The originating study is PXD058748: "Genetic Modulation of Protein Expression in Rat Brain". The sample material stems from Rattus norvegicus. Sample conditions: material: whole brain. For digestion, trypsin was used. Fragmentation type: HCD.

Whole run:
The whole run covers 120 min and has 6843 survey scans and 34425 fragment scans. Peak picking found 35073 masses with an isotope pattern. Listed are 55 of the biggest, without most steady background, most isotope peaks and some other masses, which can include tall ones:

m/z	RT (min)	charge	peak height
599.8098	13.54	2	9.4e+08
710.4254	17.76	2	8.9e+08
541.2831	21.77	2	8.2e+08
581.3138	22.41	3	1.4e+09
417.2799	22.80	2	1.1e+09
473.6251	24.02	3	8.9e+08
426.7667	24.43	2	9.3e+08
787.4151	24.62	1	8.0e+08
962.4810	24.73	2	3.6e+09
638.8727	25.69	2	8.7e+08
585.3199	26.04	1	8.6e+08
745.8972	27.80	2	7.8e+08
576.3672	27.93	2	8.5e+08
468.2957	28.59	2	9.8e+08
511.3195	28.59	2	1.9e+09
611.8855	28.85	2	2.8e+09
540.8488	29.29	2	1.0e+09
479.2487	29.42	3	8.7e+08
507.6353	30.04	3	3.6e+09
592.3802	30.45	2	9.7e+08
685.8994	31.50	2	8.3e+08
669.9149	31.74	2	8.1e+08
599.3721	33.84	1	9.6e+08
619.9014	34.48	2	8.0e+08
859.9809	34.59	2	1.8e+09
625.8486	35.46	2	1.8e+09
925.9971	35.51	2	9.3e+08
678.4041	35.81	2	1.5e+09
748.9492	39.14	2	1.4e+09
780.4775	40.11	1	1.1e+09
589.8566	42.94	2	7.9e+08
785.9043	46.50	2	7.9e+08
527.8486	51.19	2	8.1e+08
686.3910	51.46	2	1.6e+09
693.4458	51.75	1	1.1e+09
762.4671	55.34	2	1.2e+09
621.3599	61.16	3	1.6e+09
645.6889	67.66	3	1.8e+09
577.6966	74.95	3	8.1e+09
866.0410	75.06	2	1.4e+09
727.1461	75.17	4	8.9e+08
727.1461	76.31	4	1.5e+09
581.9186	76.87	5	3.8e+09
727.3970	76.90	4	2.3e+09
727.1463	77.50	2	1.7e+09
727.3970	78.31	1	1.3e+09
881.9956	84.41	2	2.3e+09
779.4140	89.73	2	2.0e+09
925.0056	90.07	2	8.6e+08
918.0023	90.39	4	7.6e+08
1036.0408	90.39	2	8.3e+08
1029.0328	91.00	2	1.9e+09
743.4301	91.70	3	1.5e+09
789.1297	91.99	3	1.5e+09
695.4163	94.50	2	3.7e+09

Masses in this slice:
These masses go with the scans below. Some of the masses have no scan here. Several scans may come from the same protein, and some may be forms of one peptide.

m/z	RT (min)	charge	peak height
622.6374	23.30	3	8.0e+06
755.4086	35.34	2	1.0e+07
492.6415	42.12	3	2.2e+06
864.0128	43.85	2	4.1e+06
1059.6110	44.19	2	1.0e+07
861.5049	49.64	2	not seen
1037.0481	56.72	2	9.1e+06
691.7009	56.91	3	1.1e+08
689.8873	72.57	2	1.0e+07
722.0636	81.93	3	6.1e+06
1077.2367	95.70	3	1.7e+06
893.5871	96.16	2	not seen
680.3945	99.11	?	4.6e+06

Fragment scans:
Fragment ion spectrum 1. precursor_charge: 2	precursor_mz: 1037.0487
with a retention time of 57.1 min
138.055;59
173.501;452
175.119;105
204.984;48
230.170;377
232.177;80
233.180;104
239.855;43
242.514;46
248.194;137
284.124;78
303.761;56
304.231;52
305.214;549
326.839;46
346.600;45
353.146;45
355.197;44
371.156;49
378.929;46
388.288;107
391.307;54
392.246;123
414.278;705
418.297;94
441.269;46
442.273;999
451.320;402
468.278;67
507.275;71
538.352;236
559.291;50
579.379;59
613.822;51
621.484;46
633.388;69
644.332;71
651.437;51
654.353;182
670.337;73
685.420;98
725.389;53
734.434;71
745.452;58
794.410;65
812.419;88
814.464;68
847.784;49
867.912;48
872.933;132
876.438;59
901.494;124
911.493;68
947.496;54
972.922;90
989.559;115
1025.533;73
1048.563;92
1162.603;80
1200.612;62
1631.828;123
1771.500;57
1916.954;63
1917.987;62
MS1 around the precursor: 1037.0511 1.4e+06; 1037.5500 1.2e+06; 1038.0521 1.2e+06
Proposed sequence: [+304.2071]-HPDASVNFSEFSK[+304.2071] (confidence 99%)
Peak assignments:
| m/z | ion |
|---|---|
| 284.124 | PDA internal |
| 305.214 | whole tag |
| 371.156 | PDAS internal |
| 414.278 | a1 |
| 442.273 | b1 |
| 451.320 | y1 |
| 538.352 | y2 |
| 654.353 | b3 |
| 685.420 | y3 |
| 725.389 | b4 |
| 794.410 | b5-H2O |
| 812.419 | b5 |
| 814.464 | y4 |
| 901.494 | y5 |
| 911.493 | b6 |
| 1025.533 | b7 |
| 1048.563 | y6 |
| 1162.603 | y7 |
| 1631.828 | y12 |

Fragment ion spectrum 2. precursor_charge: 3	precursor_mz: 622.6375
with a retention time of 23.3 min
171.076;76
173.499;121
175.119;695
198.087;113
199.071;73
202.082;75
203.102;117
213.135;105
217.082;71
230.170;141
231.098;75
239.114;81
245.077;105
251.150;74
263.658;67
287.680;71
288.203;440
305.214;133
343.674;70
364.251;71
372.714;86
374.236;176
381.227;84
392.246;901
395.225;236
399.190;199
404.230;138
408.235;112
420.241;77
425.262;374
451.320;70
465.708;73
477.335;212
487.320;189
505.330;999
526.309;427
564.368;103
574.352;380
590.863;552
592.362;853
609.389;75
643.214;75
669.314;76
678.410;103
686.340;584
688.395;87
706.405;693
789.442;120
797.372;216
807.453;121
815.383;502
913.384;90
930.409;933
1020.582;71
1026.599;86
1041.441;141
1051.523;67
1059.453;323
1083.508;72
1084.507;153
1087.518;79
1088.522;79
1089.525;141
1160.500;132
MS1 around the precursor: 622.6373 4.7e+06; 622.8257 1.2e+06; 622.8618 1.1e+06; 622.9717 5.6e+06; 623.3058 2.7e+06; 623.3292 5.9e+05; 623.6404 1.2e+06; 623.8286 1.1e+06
Proposed sequence: [+304.2071]-SLSNTEDEC[+57.0215]THLR (confidence 99%)
Peak assignments:
| m/z | ion |
|---|---|
| 175.119 | y1 |
| 202.082 | SN internal |
| 203.102 | TE-CO internal |
| 213.135 | y3++ |
| 217.082 | ED-CO internal |
| 231.098 | TE internal |
| 239.114 | TH internal |
| 245.077 | ED internal |
| 251.150 | HL internal |
| 263.658 | y4++ |
| 288.203 | y2 |
| 305.214 | whole tag |
| 343.674 | y5++ |
| 364.251 | a1 |
| 392.246 | b1 |
| 399.190 | y6-H2O++ |
| 408.235 | y3-NH3 |
| 425.262 | y3 |
| 465.708 | y7++ |
| 477.335 | a2 |
| 487.320 | b2-H2O |
| 505.330 | b2 |
| 526.309 | y4 |
| 564.368 | a3 |
| 574.352 | b3-H2O |
| 592.362 | b3 |
| 669.314 | y5-NH3 |
| 678.410 | a4 |
| 686.340 | y5 |
| 688.395 | b4-H2O |
| 706.405 | b4 |
| 789.442 | b5-H2O |
| 797.372 | y6-H2O |
| 807.453 | b5 |
| 815.383 | y6 |
| 913.384 | y7-NH3 |
| 930.409 | y7 |
| 1041.441 | y8-H2O |
| 1051.523 | b7 |
| 1059.453 | y8 |
| 1160.500 | y9 |

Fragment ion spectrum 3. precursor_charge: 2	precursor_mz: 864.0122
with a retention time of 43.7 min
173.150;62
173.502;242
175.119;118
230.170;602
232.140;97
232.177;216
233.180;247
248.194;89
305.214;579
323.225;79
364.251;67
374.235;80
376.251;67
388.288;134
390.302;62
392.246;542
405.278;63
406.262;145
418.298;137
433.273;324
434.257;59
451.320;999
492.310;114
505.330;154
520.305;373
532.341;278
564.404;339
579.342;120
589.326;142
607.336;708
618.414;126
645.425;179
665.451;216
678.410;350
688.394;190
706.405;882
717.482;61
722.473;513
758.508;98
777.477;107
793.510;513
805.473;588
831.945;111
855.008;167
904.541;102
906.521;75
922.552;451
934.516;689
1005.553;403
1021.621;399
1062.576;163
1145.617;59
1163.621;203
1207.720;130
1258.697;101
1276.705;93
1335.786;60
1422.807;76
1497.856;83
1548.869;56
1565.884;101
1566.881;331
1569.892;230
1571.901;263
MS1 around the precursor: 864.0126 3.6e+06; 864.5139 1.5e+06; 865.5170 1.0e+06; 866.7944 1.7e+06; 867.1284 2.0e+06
Proposed sequence: [+304.2071]-SQSVVEAGTLK[+304.2071] (confidence 99%)
Peak assignments:
| m/z | ion |
|---|---|
| 305.214 | whole tag |
| 364.251 | a1 |
| 392.246 | b1 |
| 451.320 | y1 |
| 492.310 | a2 |
| 520.305 | b2 |
| 564.404 | y2 |
| 579.342 | a3 |
| 589.326 | b3-H2O |
| 607.336 | b3 |
| 665.451 | y3 |
| 678.410 | a4 |
| 688.394 | b4-H2O |
| 706.405 | b4 |
| 722.473 | y4 |
| 777.477 | a5 |
| 793.510 | y5 |
| 805.473 | b5 |
| 855.008 | precursor-H2O++ |
| 904.541 | y6-H2O |
| 906.521 | a6 |
| 922.552 | y6 |
| 934.516 | b6 |
| 1005.553 | b7 |
| 1021.621 | y7 |
| 1062.576 | b8 |
| 1145.617 | b9-H2O |
| 1163.621 | b9 |
| 1207.720 | y9 |
| 1258.697 | b10-H2O |
| 1276.705 | b10 |
| 1335.786 | y10 |

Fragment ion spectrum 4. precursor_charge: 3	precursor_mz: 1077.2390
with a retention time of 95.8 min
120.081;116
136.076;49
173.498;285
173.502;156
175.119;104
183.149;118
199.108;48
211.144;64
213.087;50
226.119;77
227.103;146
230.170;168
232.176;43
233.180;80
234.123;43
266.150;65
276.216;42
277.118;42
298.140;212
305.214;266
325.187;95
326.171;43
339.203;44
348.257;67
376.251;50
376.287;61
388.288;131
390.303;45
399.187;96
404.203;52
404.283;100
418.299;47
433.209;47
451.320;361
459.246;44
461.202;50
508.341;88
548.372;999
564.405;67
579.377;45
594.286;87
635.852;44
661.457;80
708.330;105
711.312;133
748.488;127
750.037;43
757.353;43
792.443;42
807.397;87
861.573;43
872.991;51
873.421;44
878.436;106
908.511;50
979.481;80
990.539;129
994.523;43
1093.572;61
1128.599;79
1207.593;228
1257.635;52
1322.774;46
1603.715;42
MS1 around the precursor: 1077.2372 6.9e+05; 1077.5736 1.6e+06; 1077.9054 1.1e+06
Proposed sequence: [+304.2071]-C[+57.0215]ENVATLDPINFETPEAYISLPK[+304.2071] (confidence 99%)
Peak assignments:
| m/z | ion |
|---|---|
| 120.081 | F immonium |
| 136.076 | Y immonium |
| 298.140 | PEA internal |
| 305.214 | whole tag |
| 325.187 | PIN internal |
| 326.171 | LDP internal |
| 399.187 | TPEA internal |
| 451.320 | y1 |
| 461.202 | PEAY internal |
| 548.372 | y2 |
| 594.286 | b2 |
| 661.457 | y3 |
| 708.330 | b3 |
| 748.488 | y4 |
| 807.397 | b4 |
| 861.573 | y5 |
| 878.436 | b5 |
| 979.481 | b6 |
| 1207.593 | b8 |

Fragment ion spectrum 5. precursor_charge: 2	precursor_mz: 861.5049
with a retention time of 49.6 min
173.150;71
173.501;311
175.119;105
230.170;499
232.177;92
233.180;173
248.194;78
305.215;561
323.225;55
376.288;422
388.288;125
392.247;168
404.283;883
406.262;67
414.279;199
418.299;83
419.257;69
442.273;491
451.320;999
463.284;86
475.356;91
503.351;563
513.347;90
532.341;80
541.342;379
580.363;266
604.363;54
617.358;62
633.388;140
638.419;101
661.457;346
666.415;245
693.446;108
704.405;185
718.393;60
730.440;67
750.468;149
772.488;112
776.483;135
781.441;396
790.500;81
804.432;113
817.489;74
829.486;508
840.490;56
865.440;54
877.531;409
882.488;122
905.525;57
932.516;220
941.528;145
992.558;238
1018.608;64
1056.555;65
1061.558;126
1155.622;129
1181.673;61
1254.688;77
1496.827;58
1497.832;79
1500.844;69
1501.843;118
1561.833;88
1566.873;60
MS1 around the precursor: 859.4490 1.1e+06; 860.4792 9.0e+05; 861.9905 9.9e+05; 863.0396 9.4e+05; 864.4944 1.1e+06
Proposed sequence: [+304.2071]-HVYLDEPIK[+304.2071] (confidence 99%)
Peak assignments:
| m/z | ion |
|---|---|
| 305.215 | whole tag |
| 414.279 | a1 |
| 442.273 | b1 |
| 451.320 | y1 |
| 513.347 | a2 |
| 541.342 | b2 |
| 661.457 | y3 |
| 704.405 | b3 |
| 772.488 | y4-H2O |
| 790.500 | y4 |
| 817.489 | b4 |
| 905.525 | y5 |
| 932.516 | b5 |
| 1018.608 | y6 |
| 1061.558 | b6 |
| 1181.673 | y7 |
Likely interfering peptide: [+304.2071]-VVYDTM[+15.9949]IEK[+304.2071], 2+, precursor 861.49. Ions: b2 503.351, y2 580.363, b3 666.415, y3 693.446, b4 781.441, b5 882.488, y5 941.528, y6 1056.555

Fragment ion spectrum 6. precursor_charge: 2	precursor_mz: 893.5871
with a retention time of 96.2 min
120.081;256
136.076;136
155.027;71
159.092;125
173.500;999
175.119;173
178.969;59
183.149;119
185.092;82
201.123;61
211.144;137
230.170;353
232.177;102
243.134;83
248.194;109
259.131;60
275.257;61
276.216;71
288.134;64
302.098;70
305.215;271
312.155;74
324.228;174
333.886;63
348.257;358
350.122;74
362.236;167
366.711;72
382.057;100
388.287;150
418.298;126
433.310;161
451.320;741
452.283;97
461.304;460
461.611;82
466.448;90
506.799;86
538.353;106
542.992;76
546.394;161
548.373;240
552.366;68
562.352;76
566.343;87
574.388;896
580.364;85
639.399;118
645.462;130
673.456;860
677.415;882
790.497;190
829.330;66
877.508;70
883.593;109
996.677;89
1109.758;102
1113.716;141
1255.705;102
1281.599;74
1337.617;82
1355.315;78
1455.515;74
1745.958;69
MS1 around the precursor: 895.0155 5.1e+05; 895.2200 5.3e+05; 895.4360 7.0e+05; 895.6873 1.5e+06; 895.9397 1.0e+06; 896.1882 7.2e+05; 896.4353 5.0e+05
Proposed sequence: [+304.2071]-GVLVPILLPEK[+304.2071] (confidence 99%)
Peak assignments:
| m/z | ion |
|---|---|
| 183.149 | PI-CO internal |
| 211.144 | PI internal |
| 305.215 | whole tag |
| 324.228 | PIL internal |
| 362.236 | b1 |
| 433.310 | a2 |
| 451.320 | y1 |
| 461.304 | b2 |
| 546.394 | a3 |
| 562.352 | y2-H2O |
| 574.388 | b3 |
| 580.364 | y2 |
| 645.462 | a4 |
| 673.456 | b4 |
| 677.415 | y3 |
| 790.497 | y4 |
| 883.593 | b6 |
| 996.677 | b7 |
| 1109.758 | b8 |
| 1113.716 | y7 |

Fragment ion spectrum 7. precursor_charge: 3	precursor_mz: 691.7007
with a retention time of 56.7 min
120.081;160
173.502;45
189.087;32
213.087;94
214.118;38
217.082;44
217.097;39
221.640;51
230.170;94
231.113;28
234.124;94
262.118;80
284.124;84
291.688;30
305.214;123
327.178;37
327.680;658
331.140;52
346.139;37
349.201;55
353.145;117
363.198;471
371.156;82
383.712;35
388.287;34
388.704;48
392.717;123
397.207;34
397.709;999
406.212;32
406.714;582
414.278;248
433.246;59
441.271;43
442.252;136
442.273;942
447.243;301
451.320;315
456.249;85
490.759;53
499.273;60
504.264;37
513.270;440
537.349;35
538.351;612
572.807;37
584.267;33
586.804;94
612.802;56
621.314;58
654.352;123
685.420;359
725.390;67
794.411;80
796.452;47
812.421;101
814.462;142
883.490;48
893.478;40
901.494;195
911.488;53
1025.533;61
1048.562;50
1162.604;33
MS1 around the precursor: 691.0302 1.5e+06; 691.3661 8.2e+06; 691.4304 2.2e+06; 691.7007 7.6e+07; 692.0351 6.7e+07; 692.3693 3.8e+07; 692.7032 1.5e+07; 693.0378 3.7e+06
Same neutral mass as scan 1, at another charge and at about the same time. Shared peaks include scan 1's b7, y1, y2, y3, y4, y5, y6 and y7.
Proposed sequence: [+304.2071]-HPDASVNFSEFSK[+304.2071] (confidence 99%)
Peak assignments:
| m/z | ion |
|---|---|
| 120.081 | F immonium |
| 189.087 | SE-CO internal |
| 213.087 | PD internal |
| 214.118 | VN internal |
| 217.082 | SE internal |
| 221.640 | b1++ |
| 234.124 | NF-CO internal |
| 262.118 | NF internal |
| 284.124 | PDA internal |
| 305.214 | whole tag |
| 327.680 | b3++ |
| 363.198 | b4++ |
| 371.156 | PDAS internal |
| 397.709 | b5-H2O++ |
| 406.714 | b5++ |
| 414.278 | a1 |
| 442.273 | b1 |
| 447.243 | b6-H2O++ |
| 451.320 | y1 |
| 456.249 | b6++ |
| 504.264 | b7-H2O++ |
| 513.270 | b7++ |
| 538.351 | y2 |
| 572.807 | y7-H2O++ |
| 584.267 | PDASVN internal |
| 586.804 | b8++ |
| 621.314 | b9-H2O++ |
| 654.352 | b3 |
| 685.420 | y3 |
| 725.390 | b4 |
| 794.411 | b5-H2O |
| 796.452 | y4-H2O |
| 812.421 | b5 |
| 814.462 | y4 |
| 883.490 | y5-H2O |
| 893.478 | b6-H2O |
| 901.494 | y5 |
| 911.488 | b6 |
| 1025.533 | b7 |
| 1048.562 | y6 |
| 1162.604 | y7 |

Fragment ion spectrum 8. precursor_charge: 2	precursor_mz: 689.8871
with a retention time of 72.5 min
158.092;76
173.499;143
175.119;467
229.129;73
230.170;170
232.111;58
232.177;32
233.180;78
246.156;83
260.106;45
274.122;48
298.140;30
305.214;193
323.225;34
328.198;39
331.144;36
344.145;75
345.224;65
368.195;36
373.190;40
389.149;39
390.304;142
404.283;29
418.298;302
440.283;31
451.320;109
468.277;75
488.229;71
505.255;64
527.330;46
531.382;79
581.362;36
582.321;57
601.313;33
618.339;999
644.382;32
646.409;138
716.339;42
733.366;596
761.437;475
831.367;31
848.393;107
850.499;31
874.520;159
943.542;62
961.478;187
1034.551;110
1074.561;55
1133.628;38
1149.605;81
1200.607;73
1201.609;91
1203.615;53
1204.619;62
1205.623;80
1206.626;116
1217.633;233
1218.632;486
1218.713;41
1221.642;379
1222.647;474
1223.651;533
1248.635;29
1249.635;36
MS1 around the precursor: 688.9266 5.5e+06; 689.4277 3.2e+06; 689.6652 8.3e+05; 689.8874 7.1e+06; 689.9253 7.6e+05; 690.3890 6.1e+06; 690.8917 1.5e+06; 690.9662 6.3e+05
Proposed sequence: [+304.2071]-ILDDIC[+57.0215]VAR (confidence 99%)
Peak assignments:
| m/z | ion |
|---|---|
| 158.092 | y1-NH3 |
| 175.119 | y1 |
| 229.129 | y2-NH3 |
| 232.111 | C[+57.0215]V-CO internal |
| 246.156 | y2 |
| 260.106 | C[+57.0215]V internal |
| 274.122 | IC[+57.0215] internal |
| 305.214 | whole tag |
| 328.198 | y3-NH3 |
| 331.144 | C[+57.0215]VA internal |
| 344.145 | LDD internal |
| 345.224 | y3 |
| 373.190 | IC[+57.0215]V internal |
| 389.149 | DIC[+57.0215] internal |
| 390.304 | a1 |
| 418.298 | b1 |
| 488.229 | y4-NH3 |
| 505.255 | y4 |
| 531.382 | b2 |
| 601.313 | y5-NH3 |
| 618.339 | y5 |
| 646.409 | b3 |
| 716.339 | y6-NH3 |
| 733.366 | y6 |
| 761.437 | b4 |
| 831.367 | y7-NH3 |
| 848.393 | y7 |
| 874.520 | b5 |
| 961.478 | y8 |
| 1034.551 | b6 |
| 1133.628 | b7 |

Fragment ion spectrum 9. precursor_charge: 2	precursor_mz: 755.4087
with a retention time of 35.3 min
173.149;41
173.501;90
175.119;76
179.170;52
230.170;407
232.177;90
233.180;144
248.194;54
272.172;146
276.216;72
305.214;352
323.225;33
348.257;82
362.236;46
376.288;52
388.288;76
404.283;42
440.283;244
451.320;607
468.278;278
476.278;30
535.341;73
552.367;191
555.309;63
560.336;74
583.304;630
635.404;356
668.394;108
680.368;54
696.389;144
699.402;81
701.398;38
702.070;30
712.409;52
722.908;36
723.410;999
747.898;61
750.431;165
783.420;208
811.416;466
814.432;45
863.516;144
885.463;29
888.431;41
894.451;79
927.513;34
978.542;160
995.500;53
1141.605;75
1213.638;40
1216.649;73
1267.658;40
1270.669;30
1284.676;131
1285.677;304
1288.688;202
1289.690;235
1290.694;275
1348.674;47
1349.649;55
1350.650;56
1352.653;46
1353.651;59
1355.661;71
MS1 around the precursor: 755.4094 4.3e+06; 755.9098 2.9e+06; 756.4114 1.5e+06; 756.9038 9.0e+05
Proposed sequence: [+304.2071]-YDIDM[+15.9949]TK[+304.2071] (confidence 99%)
Peak assignments:
| m/z | ion |
|---|---|
| 305.214 | whole tag |
| 440.283 | a1 |
| 451.320 | y1 |
| 468.278 | b1 |
| 535.341 | y2-NH3 |
| 552.367 | y2 |
| 555.309 | a2 |
| 583.304 | b2 |
| 635.404 | y3-CH4SO |
| 668.394 | a3 |
| 696.389 | b3 |
| 699.402 | y3 |
| 723.410 | precursor-CH4SO++ |
| 750.431 | y4-CH4SO |
| 783.420 | a4 |
| 811.416 | b4 |
| 814.432 | y4 |
| 863.516 | y5-CH4SO |
| 894.451 | b5-CH4SO |
| 927.513 | y5 |
| 978.542 | y6-CH4SO |
| 995.500 | b6-CH4SO |

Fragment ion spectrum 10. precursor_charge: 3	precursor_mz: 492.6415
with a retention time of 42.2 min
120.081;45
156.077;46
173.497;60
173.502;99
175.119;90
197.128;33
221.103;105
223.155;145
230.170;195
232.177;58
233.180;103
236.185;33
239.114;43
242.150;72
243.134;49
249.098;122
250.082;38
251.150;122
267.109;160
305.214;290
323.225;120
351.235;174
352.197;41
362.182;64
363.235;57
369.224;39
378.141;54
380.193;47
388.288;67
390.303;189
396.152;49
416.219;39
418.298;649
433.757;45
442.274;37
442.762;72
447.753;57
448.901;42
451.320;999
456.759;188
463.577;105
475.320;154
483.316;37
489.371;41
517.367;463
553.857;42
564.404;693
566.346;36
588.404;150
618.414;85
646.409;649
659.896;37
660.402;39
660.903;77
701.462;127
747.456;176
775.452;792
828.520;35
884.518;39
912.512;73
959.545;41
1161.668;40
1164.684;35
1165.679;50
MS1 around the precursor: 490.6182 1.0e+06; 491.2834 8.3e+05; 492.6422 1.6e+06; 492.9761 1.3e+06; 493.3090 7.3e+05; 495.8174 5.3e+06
Proposed sequence: [+304.2071]-LVEEHLK[+304.2071] (confidence 98%)
Peak assignments:
| m/z | ion |
|---|---|
| 223.155 | HL-CO internal |
| 239.114 | EH-CO internal |
| 249.098 | EH-H2O internal |
| 251.150 | HL internal |
| 267.109 | EH internal |
| 305.214 | whole tag |
| 351.235 | y3++ |
| 362.182 | EHL-H2O internal |
| 378.141 | EEH-H2O internal |
| 380.193 | EHL internal |
| 390.303 | a1 |
| 396.152 | EEH internal |
| 418.298 | b1 |
| 447.753 | b5-H2O++ |
| 451.320 | y1 |
| 456.759 | b5++ |
| 489.371 | a2 |
| 517.367 | b2 |
| 564.404 | y2 |
| 618.414 | a3 |
| 646.409 | b3 |
| 701.462 | y3 |
| 747.456 | a4 |
| 775.452 | b4 |
| 884.518 | a5 |
| 912.512 | b5 |
| 959.545 | y5 |

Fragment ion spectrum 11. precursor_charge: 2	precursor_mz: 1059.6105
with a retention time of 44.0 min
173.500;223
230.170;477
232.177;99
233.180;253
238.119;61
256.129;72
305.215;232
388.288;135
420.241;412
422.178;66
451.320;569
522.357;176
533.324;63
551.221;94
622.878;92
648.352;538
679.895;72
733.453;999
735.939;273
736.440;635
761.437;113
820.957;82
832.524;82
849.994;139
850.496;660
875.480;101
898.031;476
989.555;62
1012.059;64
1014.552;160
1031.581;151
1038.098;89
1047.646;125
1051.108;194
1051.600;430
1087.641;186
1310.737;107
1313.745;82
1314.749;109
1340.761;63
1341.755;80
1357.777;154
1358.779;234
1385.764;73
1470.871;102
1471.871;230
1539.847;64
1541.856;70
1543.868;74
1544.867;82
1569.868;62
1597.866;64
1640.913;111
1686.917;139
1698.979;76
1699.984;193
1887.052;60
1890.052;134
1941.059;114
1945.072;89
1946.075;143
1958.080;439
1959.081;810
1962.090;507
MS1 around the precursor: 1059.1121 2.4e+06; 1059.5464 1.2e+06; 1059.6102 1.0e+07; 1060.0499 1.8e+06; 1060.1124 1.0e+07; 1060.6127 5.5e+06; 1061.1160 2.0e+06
Proposed sequence: [+304.2071]-DLDINRPGTVPNAK[+304.2071] (confidence 99%)
Peak assignments:
| m/z | ion |
|---|---|
| 238.119 | PGT-H2O internal |
| 256.129 | PGT internal |
| 305.215 | whole tag |
| 420.241 | b1 |
| 451.320 | y1 |
| 522.357 | y2 |
| 533.324 | b2 |
| 648.352 | b3 |
| 733.453 | y4 |
| 735.939 | y11++ |
| 761.437 | b4 |
| 832.524 | y5 |
| 849.994 | y13++ |
| 875.480 | b5 |
| 1014.552 | b6-NH3 |
| 1031.581 | b6 |
| 1051.108 | precursor-NH3++ |
| 1051.600 | precursor-NH3++ iso1 |
| 1087.641 | y8 |
| 1340.761 | y10-NH3 |
| 1341.755 | y10-NH3 iso1 |
| 1357.777 | y10 |
| 1358.779 | y10 iso1 |
| 1385.764 | b10 |
| 1470.871 | y11 |
| 1698.979 | y13 |

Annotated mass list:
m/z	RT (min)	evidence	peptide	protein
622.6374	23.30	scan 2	[+304.2071]-SLSNTEDEC[+57.0215]THLR	Slmap
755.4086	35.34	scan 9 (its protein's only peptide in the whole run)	[+304.2071]-YDIDM[+15.9949]TK[+304.2071]	Ndufs8 (rests on one peptide)
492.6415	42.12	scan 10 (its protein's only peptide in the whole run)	[+304.2071]-LVEEHLK[+304.2071]	Kat8 (rests on one peptide)
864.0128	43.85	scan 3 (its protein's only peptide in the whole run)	[+304.2071]-SQSVVEAGTLK[+304.2071]	Clvs1 (rests on one peptide)
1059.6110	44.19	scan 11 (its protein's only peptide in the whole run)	[+304.2071]-DLDINRPGTVPNAK[+304.2071]	Ndrg4 (rests on one peptide)
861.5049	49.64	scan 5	[+304.2071]-HVYLDEPIK[+304.2071]	Slmap
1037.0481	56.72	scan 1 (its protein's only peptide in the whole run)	[+304.2071]-HPDASVNFSEFSK[+304.2071]	Hmgb1 (rests on one peptide)
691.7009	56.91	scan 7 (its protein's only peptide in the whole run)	[+304.2071]-HPDASVNFSEFSK[+304.2071]	Hmgb1 (rests on one peptide)
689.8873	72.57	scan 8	[+304.2071]-ILDDIC[+57.0215]VAR	Kars1
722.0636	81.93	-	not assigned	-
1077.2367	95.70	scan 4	[+304.2071]-C[+57.0215]ENVATLDPINFETPEAYISLPK[+304.2071]	Nrxn3
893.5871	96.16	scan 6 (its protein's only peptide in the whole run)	[+304.2071]-GVLVPILLPEK[+304.2071]	Mpdu1 (rests on one peptide)
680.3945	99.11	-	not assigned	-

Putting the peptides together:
- Scans 2 and 5: 2 peptides of Sarcolemmal membrane-associated protein (Slmap, P0C219). These scans cover residues 21-29 and 280-292 of its 858 residues.